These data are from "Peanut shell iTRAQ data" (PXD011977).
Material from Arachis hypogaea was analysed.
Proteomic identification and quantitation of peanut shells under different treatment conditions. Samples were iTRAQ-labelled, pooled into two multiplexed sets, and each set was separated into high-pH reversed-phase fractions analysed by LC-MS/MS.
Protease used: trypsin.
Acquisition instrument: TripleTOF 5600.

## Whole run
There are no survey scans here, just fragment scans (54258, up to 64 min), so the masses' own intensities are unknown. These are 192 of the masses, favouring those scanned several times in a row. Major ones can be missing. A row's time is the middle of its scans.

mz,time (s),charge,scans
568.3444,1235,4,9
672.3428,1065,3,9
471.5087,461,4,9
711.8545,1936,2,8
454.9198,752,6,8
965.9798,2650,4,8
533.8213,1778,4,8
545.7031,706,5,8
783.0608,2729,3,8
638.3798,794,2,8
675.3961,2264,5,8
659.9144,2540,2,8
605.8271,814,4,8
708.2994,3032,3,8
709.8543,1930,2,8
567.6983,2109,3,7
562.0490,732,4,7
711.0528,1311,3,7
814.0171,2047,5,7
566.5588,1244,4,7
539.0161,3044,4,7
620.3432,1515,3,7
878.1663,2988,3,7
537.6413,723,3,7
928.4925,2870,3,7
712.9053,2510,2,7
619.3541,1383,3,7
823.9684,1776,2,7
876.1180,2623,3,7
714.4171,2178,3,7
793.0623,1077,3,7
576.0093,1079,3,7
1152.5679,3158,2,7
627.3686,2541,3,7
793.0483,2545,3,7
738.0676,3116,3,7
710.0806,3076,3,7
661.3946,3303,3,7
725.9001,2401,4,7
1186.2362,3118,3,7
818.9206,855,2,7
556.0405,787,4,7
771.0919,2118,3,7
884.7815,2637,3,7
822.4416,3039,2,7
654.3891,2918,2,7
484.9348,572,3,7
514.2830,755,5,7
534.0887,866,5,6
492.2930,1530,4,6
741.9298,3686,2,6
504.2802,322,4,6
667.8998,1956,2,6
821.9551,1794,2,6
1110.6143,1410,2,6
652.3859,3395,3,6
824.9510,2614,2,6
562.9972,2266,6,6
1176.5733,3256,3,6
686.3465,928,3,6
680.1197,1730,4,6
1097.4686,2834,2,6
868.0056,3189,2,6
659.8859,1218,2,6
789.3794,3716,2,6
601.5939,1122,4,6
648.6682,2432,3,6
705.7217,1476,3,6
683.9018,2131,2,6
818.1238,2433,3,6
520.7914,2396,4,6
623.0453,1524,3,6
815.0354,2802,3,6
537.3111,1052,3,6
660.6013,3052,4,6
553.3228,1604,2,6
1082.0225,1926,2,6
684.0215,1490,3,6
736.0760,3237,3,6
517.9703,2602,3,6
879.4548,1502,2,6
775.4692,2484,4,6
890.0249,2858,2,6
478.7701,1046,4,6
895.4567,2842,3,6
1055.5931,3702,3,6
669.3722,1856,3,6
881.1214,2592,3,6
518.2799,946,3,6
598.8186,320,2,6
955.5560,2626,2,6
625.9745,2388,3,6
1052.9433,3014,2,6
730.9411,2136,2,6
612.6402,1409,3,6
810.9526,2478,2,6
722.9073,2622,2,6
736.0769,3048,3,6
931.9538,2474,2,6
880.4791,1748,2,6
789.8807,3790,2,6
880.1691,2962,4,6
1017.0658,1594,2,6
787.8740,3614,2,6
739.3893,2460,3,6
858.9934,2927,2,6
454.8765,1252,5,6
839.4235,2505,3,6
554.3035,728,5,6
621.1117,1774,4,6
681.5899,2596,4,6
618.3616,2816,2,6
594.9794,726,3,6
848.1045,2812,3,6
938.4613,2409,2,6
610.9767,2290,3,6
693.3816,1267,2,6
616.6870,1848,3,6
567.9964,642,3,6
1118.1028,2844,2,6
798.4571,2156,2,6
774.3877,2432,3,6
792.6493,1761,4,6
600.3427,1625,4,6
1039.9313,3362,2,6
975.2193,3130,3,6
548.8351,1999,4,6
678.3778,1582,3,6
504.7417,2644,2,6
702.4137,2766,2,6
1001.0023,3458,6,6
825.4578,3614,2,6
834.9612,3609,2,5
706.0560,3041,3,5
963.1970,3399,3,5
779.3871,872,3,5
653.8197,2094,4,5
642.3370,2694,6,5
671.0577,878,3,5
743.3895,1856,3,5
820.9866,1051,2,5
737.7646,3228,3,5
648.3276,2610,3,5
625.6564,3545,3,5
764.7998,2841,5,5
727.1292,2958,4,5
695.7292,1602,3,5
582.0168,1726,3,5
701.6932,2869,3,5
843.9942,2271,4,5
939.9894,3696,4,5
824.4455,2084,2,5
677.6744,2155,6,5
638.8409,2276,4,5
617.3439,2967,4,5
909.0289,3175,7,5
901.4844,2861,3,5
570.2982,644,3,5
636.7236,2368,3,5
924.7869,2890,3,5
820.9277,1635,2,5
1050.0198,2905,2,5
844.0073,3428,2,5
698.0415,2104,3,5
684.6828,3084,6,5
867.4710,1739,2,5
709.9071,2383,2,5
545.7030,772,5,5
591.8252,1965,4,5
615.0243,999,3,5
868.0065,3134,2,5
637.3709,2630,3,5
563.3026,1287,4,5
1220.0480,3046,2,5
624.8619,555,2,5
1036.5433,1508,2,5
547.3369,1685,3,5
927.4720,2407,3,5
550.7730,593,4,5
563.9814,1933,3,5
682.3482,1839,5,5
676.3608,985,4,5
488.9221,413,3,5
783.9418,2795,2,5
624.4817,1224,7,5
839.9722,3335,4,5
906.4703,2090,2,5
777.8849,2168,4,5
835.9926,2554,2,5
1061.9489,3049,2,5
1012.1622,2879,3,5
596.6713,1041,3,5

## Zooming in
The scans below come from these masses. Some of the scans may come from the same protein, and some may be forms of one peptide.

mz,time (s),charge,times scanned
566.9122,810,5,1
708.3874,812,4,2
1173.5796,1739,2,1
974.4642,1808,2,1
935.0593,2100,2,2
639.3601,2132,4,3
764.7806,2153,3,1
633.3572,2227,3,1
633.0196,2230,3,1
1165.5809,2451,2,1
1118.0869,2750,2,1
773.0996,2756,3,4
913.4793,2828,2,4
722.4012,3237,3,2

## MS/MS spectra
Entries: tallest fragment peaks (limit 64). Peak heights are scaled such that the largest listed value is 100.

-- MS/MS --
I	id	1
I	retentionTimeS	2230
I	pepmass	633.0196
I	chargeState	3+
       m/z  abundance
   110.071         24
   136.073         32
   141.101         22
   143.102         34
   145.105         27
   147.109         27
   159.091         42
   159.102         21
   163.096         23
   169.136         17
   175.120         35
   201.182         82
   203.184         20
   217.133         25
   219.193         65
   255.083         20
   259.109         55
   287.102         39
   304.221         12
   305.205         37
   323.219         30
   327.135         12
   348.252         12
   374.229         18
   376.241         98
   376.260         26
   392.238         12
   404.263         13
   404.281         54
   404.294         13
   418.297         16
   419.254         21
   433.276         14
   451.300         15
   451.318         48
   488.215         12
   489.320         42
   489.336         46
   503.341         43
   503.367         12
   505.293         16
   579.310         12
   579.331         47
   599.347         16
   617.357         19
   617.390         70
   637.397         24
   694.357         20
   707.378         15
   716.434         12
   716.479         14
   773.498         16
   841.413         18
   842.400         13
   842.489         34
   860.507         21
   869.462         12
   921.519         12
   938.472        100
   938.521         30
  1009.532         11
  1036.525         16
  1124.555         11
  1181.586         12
Peak identities: 175.12 is y1 | 579.33 is y4 | 694.36 is y5 | 841.41 is y6 | 938.47 is y7 | 1124.56 is y9 | 1181.59 is y10 | 489.34 is b2 | 617.39 is b3 | 860.51 is b6 | 842.49 is b6-H2O | 348.25 is a1 | 488.22 is internal PFDQ | 136.07 is immonium Y
Top candidate: (itraq8)-AIQVGSVPFDQYLR [almost certain, 99%]

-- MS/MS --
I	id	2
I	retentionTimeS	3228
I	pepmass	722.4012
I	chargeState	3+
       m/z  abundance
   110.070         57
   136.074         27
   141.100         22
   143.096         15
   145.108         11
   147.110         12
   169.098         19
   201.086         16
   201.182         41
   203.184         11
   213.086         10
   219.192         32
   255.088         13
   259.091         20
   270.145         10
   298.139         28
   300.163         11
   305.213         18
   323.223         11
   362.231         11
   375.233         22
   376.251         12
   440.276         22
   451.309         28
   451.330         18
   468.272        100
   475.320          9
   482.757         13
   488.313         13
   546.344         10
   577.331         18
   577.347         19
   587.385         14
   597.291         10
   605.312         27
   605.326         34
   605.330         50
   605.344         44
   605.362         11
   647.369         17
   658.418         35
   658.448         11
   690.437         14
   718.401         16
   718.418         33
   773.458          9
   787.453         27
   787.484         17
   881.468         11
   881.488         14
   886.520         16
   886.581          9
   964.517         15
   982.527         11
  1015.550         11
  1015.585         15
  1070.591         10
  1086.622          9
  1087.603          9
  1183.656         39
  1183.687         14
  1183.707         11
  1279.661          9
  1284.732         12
Peak identities: 375.23 is y3 | 488.31 is y4 | 587.39 is y5 | 658.42 is y6 | 787.45 is y7 | 886.52 is y8 | 1015.59 is y9 | 1086.62 is y10 | 1183.66 is y11 | 1284.73 is y12 | 468.27 is b1 | 605.33 is b2 | 718.42 is b3 | 881.49 is b4 | 982.53 is b5 | 1279.66 is b8 | 964.52 is b5-H2O | 482.76 is b5-H2O 2+ | 440.28 is a1 | 577.35 is a2 | 690.44 is a3 | 141.10 is internal PA-CO | 169.10 is internal PA | 201.09 is internal AE | 270.15 is internal TPA | 298.14 is internal PAE | 110.07 is immonium H | 136.07 is immonium Y | 305.21 is intact tag
Top candidate: (itraq8)-YHLYTPAEVEAVISRL [almost certain, 99%]

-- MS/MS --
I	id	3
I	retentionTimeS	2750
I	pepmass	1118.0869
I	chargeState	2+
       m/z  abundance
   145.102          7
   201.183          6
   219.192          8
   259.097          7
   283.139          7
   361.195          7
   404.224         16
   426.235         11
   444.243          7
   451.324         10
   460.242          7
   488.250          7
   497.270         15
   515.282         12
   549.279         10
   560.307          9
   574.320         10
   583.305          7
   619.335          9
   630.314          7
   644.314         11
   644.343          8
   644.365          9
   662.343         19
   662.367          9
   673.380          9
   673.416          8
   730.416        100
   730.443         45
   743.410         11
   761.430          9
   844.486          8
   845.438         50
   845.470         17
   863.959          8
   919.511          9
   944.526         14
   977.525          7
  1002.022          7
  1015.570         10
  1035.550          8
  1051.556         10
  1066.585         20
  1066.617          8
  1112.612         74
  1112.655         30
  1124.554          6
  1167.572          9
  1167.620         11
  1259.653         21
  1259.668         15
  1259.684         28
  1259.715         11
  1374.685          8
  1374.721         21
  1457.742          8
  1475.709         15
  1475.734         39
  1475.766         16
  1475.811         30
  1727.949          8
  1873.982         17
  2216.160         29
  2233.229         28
Peak identities: 404.22 is y4 | 560.31 is y6 | 730.42 is y8 | 444.24 is b5 | 515.28 is b6 | 662.34 is b7 | 761.43 is b8 | 1124.55 is b11 | 1457.74 is y15-NH3 | 426.24 is b5-H2O | 497.27 is b6-H2O | 644.34 is b7-H2O | 743.41 is b8-H2O
Top candidate: AALTSAFVTDFPAVNGLGVSAAR [highly likely, 90%]

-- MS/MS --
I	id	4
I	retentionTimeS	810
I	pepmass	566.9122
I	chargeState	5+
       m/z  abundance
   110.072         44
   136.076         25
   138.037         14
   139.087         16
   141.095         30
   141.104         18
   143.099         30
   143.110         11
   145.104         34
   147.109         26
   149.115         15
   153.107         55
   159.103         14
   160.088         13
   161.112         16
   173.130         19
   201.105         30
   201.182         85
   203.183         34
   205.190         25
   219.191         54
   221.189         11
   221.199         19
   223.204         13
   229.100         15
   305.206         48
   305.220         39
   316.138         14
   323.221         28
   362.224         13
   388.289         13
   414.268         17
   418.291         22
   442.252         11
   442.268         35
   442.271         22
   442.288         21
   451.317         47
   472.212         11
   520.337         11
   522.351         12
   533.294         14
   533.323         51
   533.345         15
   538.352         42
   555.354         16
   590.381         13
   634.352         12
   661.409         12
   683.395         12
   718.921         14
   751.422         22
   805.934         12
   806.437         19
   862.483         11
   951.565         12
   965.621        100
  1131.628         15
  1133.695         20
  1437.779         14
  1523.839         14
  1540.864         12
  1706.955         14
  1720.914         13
Peak identities: 522.35 is y2 | 751.42 is y4 | 418.29 is b1 | 533.32 is b2 | 965.62 is b3 | 1133.70 is b5 | 661.41 is b7 2+ | 718.92 is b8 2+ | 1523.84 is b9
Top candidate: (itraq8)-LDK(itraq8)PASTDSQPMSIDNK(itraq8)A [almost certain, 99%]

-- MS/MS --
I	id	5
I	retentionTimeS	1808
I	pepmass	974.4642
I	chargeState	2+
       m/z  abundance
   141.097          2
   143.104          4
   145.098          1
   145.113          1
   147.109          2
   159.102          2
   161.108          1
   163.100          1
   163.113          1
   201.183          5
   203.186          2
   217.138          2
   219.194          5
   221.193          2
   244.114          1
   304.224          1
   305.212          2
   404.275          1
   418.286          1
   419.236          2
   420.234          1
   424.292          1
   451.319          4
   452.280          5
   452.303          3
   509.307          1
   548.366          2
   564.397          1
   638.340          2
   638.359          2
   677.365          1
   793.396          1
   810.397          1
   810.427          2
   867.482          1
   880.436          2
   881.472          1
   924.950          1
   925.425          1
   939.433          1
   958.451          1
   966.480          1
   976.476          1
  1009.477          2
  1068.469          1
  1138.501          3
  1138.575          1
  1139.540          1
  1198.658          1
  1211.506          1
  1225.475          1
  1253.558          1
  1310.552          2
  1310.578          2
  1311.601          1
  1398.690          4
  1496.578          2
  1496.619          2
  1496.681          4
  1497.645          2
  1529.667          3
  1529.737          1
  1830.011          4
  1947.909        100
Peak identities: 419.24 is y4 | 793.40 is y7 | 880.44 is y8 | 1009.48 is y9 | 1138.50 is y10 | 1253.56 is y11 | 1310.58 is y12 | 1496.62 is y14 | 452.28 is b1 | 509.31 is b2 | 638.34 is b3 | 810.40 is b5 | 939.43 is b6 | 1068.47 is b7 | 1529.67 is b11 | 677.37 is b4-H2O | 424.29 is a1 | 1947.91 is precursor | 305.21 is intact tag
Top candidate: (itraq8)-FGEGDEESMSRPFGV [highly likely, 90%]

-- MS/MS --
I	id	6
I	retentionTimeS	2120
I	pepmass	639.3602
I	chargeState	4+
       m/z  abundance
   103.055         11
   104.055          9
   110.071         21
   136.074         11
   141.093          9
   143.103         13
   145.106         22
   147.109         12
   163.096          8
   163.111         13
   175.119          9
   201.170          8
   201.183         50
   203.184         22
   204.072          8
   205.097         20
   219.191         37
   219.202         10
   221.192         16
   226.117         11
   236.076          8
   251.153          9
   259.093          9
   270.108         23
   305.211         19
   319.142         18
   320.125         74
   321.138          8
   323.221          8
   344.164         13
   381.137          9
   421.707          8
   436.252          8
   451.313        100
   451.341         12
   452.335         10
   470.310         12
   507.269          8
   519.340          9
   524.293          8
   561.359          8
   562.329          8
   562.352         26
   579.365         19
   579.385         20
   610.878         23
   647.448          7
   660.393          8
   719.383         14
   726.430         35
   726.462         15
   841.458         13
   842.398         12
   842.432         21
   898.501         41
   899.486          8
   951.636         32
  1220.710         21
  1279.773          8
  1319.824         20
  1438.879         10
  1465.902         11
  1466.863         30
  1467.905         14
Peak identities: 319.14 is y2 | 842.43 is y7 | 421.71 is y7 2+ | 519.34 is b2 | 951.64 is b3 | 610.88 is b6 2+ | 1319.82 is b7 | 1466.86 is b8 | 1438.88 is a8 | 110.07 is immonium H | 136.07 is immonium Y | 305.21 is intact tag
Top candidate: (itraq8)-TLK(itraq8)PGDVFVFPQGQLHY [about even, 45%]

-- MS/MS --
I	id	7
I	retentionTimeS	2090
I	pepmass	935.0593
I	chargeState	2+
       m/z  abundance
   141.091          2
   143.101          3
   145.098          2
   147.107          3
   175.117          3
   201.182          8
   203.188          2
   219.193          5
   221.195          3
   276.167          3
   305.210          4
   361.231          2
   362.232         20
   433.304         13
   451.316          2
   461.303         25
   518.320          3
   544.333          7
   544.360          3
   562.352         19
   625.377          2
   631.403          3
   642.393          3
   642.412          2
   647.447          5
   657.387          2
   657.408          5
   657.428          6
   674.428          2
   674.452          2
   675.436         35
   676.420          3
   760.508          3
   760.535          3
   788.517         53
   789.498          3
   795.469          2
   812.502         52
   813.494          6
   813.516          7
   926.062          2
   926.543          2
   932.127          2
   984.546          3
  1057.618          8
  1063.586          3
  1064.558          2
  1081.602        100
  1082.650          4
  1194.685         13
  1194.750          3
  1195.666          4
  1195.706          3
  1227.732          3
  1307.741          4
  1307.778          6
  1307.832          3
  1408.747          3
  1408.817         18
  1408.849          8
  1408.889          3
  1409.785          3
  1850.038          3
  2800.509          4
Peak identities: 175.12 is y1 | 276.17 is y2 | 642.39 is y6 | 812.50 is y8 | 984.55 is y10 | 1081.60 is y11 | 1194.69 is y12 | 1307.78 is y13 | 1408.82 is y14 | 362.23 is b1 | 461.30 is b2 | 562.35 is b3 | 675.44 is b4 | 788.52 is b5 | 1057.62 is b8 | 1227.73 is b10 | 625.38 is y6-NH3 | 795.47 is y8-NH3 | 1063.59 is y11-H2O | 544.33 is b3-H2O | 657.43 is b4-H2O | 433.30 is a2 | 926.06 is precursor-H2O 2+ | 926.54 is precursor-NH3 2+
Top candidate: (itraq8)-GVTLIPGDGIGPLVTR [almost certain, 99%]

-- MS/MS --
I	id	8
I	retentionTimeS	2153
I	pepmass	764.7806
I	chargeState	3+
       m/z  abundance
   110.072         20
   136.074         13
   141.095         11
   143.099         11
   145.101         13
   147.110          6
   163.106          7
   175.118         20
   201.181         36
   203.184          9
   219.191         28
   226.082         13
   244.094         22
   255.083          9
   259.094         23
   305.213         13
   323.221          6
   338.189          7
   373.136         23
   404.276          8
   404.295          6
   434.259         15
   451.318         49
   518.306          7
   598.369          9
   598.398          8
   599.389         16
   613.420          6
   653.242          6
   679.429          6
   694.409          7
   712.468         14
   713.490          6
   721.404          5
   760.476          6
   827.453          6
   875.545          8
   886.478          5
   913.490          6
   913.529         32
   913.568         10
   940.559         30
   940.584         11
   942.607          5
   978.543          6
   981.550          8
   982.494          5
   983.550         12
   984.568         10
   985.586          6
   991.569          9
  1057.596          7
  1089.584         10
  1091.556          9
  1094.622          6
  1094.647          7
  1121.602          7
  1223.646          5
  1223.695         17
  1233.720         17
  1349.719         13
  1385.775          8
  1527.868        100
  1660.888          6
Peak identities: no ion series assigned
Top candidate: unknown

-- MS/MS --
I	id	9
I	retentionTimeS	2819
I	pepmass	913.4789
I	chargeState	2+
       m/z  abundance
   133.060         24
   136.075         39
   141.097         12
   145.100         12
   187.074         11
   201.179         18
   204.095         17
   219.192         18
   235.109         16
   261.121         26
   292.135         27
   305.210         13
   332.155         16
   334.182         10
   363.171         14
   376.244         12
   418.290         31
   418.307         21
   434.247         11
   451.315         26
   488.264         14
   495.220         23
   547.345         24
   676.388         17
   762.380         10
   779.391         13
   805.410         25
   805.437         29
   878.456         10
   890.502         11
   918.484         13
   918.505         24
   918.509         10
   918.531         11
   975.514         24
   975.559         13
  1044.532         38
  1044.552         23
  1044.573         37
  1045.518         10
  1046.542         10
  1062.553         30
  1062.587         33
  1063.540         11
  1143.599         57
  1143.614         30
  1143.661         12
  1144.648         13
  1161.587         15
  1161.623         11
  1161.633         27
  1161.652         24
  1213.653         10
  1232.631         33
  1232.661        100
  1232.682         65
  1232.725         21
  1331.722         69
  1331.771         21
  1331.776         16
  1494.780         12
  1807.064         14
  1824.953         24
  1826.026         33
Peak identities: no ion series assigned
Top candidate: no confident match

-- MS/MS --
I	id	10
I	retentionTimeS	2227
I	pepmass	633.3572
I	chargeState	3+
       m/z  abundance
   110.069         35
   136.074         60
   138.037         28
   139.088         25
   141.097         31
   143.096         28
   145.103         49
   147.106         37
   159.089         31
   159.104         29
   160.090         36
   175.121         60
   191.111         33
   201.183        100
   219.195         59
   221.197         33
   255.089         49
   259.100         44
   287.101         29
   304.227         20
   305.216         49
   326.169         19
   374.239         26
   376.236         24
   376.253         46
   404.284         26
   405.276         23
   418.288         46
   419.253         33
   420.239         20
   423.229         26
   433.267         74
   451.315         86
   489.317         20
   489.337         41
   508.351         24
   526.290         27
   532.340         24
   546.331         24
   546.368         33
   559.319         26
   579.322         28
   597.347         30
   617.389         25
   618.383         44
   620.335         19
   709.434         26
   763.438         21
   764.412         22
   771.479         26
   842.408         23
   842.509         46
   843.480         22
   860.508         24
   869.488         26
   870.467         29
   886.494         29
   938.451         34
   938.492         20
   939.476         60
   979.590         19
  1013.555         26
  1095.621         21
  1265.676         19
Peak identities: 175.12 is y1 | 579.32 is y4 | 376.25 is b1 | 489.34 is b2 | 617.39 is b3 | 860.51 is b6 | 842.51 is b6-H2O | 843.48 is b6-NH3 | 136.07 is immonium Y
Top candidate: (itraq8)-AIQVGSVPFDQYLR picked at isotope +1 [about even, 60%]

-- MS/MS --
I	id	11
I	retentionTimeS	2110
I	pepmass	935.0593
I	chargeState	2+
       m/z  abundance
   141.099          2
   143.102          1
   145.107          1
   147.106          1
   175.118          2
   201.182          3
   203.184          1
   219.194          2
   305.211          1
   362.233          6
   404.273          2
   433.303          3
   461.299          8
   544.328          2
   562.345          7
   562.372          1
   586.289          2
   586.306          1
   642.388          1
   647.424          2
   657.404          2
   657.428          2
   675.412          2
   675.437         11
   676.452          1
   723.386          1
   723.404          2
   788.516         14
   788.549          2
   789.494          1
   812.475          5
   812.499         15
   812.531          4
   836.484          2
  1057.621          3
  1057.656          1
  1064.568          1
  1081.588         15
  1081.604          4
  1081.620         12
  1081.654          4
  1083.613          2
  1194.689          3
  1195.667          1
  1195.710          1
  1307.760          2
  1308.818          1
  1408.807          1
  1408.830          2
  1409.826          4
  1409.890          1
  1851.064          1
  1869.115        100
Same precursor as scan 7 and at about the same time. Shared peaks include scan 7's b8, y1, y6, y8, y11, y12, y13 and y14.
Peak identities: 175.12 is y1 | 642.39 is y6 | 812.50 is y8 | 1081.60 is y11 | 1194.69 is y12 | 1307.76 is y13 | 1408.81 is y14 | 362.23 is b1 | 461.30 is b2 | 562.35 is b3 | 675.44 is b4 | 788.52 is b5 | 1057.62 is b8 | 1064.57 is y11-NH3 | 657.43 is b4-H2O | 433.30 is a2 | 1869.12 is precursor | 305.21 is intact tag
Top candidate: (itraq8)-GVTLIPGDGIGPLVTR [almost certain, 99%]

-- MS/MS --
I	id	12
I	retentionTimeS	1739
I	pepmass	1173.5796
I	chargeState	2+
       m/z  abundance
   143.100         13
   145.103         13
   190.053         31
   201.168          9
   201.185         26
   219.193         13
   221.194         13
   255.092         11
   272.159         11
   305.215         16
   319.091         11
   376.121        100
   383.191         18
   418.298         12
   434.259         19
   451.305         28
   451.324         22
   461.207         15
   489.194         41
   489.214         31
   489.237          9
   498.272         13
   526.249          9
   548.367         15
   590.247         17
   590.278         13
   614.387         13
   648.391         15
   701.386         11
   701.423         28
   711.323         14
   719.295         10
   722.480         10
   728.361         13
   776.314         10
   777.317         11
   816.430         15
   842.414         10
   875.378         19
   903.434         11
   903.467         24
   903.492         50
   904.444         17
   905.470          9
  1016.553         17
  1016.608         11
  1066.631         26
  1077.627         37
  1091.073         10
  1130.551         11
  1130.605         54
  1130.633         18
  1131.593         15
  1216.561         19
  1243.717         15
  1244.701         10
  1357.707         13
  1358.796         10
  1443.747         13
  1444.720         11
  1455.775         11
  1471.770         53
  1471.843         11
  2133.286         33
Peak identities: 451.32 is y1 | 614.39 is y2 | 701.42 is y3 | 816.43 is y4 | 903.47 is y5 | 1016.55 is y6 | 1130.61 is y7 | 1357.71 is y9 | 1471.77 is y10 | 190.05 is b1 | 319.09 is b2 | 376.12 is b3 | 489.19 is b4 | 590.25 is b5 | 719.30 is b6 | 776.31 is b7 | 875.38 is b8 | 1216.56 is b11 | 526.25 is b5-CH4SO | 461.21 is a4 | 272.16 is internal GIT | 305.22 is intact tag
Top candidate: (ac)-M(ox)EGITEGVNNINISDSYK(itraq8) [almost certain, 99%]

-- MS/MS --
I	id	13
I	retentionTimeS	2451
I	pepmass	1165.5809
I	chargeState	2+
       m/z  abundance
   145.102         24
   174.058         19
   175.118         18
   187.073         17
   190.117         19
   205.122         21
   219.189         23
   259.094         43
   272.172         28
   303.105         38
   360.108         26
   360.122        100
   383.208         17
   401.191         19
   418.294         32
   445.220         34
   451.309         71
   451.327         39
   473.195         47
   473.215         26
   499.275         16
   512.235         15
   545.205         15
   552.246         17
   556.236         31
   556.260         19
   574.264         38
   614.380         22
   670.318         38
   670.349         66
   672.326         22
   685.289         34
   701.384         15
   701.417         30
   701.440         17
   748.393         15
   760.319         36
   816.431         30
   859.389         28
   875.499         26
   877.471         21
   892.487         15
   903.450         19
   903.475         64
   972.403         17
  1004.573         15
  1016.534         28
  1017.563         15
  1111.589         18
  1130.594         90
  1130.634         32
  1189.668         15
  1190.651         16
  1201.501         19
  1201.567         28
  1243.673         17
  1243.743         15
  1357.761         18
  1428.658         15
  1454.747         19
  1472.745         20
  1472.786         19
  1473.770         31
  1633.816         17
Against scan 12, this peptide measures about 16.00 Da lighter. Recurring here: scan 12's y1, y2, y3, y4, y5 and y7. Moved by the same mass: scan 12's b1 to 174.06, b3 to 360.12, b5 to 574.26, b7 to 760.32, b8 to 859.39.
Peak identities: 451.33 is y1 | 614.38 is y2 | 701.42 is y3 | 816.43 is y4 | 903.48 is y5 | 1130.59 is y7 | 1243.67 is y8 | 174.06 is b1 | 303.11 is b2 | 360.12 is b3 | 473.22 is b4 | 574.26 is b5 | 760.32 is b7 | 859.39 is b8 | 670.35 is y9-H2O 2+ | 1454.75 is y10-NH3 | 556.24 is b5-H2O | 685.29 is b6-H2O | 187.07 is internal EG
Top candidate: (ac)-MEGITEGVNNINISDSYK(itraq8) [almost certain, 99%]

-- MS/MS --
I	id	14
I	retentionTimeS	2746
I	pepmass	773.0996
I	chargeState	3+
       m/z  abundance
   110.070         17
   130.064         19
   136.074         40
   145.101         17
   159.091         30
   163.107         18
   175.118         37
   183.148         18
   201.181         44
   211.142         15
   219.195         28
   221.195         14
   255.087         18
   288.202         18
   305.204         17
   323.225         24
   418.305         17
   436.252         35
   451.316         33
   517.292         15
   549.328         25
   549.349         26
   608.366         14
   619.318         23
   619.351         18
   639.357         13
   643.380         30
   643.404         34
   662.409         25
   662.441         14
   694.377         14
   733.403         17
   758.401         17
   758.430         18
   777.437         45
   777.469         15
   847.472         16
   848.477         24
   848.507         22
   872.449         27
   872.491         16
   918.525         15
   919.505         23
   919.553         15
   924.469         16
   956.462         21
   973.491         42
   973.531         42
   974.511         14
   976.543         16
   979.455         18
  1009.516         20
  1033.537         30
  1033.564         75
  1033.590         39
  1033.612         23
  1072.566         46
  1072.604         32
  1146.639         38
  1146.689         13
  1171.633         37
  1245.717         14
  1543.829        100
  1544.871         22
Peak identities: 175.12 is y1 | 288.20 is y2 | 643.38 is y6 | 758.40 is y7 | 872.45 is y8 | 973.49 is y9 | 1072.57 is y10 | 1171.63 is y11 | 436.25 is b1 | 549.33 is b2 | 662.41 is b3 | 777.44 is b4 | 848.48 is b5 | 919.51 is b6 | 976.54 is b7 | 1033.56 is b8 | 1146.64 is b9 | 1245.72 is b10 | 956.46 is y9-NH3
Top candidate: (itraq8)-MLLDAAGGIVVTNDGNAILR [almost certain, 99%]

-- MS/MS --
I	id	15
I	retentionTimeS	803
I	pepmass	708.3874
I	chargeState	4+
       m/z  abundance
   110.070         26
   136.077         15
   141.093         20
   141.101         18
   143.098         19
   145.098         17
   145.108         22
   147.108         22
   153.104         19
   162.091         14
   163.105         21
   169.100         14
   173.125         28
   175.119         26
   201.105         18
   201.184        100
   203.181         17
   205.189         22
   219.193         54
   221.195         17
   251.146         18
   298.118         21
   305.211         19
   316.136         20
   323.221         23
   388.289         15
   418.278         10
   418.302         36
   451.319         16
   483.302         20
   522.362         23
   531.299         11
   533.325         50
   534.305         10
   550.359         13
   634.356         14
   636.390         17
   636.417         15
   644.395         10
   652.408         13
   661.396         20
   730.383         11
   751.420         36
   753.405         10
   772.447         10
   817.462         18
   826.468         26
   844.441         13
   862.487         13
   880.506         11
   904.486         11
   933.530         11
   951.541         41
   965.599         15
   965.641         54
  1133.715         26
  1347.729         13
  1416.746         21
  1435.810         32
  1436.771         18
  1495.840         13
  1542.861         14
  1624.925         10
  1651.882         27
Same neutral mass as scan 4, at another charge and at about the same time. Shared peaks include scan 4's b1, b2, b3, b5, b7 2+, y2 and y4.
Peak identities: 522.36 is y2 | 636.39 is y3 | 751.42 is y4 | 951.54 is y6 | 418.30 is b1 | 533.33 is b2 | 965.64 is b3 | 1133.72 is b5 | 661.40 is b7 2+ | 1651.88 is b10 | 826.47 is b10 2+ | 933.53 is y6-H2O | 817.46 is b10-H2O 2+ | 305.21 is intact tag
Top candidate: (itraq8)-LDK(itraq8)PASTDSQPMSIDNK(itraq8)A [almost certain, 99%]

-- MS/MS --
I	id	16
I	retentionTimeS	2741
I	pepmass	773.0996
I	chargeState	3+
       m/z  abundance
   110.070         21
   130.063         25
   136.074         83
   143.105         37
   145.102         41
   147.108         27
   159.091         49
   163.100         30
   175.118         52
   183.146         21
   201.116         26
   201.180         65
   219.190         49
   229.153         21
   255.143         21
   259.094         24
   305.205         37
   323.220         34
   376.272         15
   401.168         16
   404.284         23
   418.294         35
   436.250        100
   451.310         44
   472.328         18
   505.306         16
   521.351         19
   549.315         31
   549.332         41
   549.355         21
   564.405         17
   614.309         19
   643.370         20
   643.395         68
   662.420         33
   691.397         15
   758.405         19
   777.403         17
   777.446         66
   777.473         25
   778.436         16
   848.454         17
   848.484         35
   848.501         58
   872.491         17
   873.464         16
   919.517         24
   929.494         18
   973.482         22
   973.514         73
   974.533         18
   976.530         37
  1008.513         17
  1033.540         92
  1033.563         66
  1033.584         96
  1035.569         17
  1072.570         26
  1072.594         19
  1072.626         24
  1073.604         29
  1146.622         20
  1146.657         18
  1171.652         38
Same precursor as scan 14 and at about the same time. Shared peaks include scan 14's b7, b8, b9, y1, y6, y7, y10 and y11.
Peak identities: 175.12 is y1 | 472.33 is y4 | 643.40 is y6 | 758.41 is y7 | 973.51 is y9 | 1072.57 is y10 | 1171.65 is y11 | 436.25 is b1 | 549.33 is b2 | 662.42 is b3 | 777.45 is b4 | 848.48 is b5 | 919.52 is b6 | 976.53 is b7 | 1033.56 is b8 | 1146.66 is b9 | 521.35 is a2
Top candidate: (itraq8)-MLLDAAGGIVVTNDGNAILR [almost certain, 99%]

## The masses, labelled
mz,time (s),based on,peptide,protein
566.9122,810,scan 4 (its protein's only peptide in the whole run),(itraq8)-LDK(itraq8)PASTDSQPMSIDNK(itraq8)A,peptidylprolyl isomerase (A0A6B9V5B3) (rests on one peptide)
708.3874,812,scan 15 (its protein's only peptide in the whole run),(itraq8)-LDK(itraq8)PASTDSQPMSIDNK(itraq8)A,peptidylprolyl isomerase (A0A6B9V5B3) (rests on one peptide)
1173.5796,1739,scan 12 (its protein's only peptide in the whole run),(ac)-M(ox)EGITEGVNNINISDSYK(itraq8),DNA/RNA-binding protein Alba-like domain-containing protein (A0A445CIK1) (rests on one peptide)
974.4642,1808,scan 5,(itraq8)-FGEGDEESMSRPFGV,Proteasome subunit alpha type (A0A6B9VCC4)
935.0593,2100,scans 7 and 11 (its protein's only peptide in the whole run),(itraq8)-GVTLIPGDGIGPLVTR,Isopropylmalate dehydrogenase-like domain-containing protein (A0A444YFZ8) (rests on one peptide)
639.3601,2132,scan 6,(itraq8)-TLK(itraq8)PGDVFVFPQGQLHY (only a guess),"Germin-like protein (A0A445BMQ6), if the peptide is right"
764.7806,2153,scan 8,unknown,-
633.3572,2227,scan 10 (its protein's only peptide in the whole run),(itraq8)-AIQVGSVPFDQYLR picked at isotope +1 (uncertain),"Protein ELC-like (A0A445A7Q5), if the peptide is right (rests on one peptide)"
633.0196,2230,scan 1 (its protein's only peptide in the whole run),(itraq8)-AIQVGSVPFDQYLR,Protein ELC-like (A0A445A7Q5) (rests on one peptide)
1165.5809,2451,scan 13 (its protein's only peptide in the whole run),(ac)-MEGITEGVNNINISDSYK(itraq8),DNA/RNA-binding protein Alba-like domain-containing protein (A0A445CIK1) (rests on one peptide)
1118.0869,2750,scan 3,AALTSAFVTDFPAVNGLGVSAAR,Germin-like protein (A0A445BMQ6)
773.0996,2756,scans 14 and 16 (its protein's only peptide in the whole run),(itraq8)-MLLDAAGGIVVTNDGNAILR,T-complex protein 1 subunit gamma (A0A445D4M0) (rests on one peptide)
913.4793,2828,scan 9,unknown,-
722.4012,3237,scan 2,(itraq8)-YHLYTPAEVEAVISRL,Proteasome subunit alpha type (A0A6B9VCC4)

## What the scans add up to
- Scans 2 and 5: 2 peptides of Proteasome subunit alpha type (DS421_19g670910, A0A6B9VCC4). These scans cover residues 123-137 and 222-237 of its 237 residues.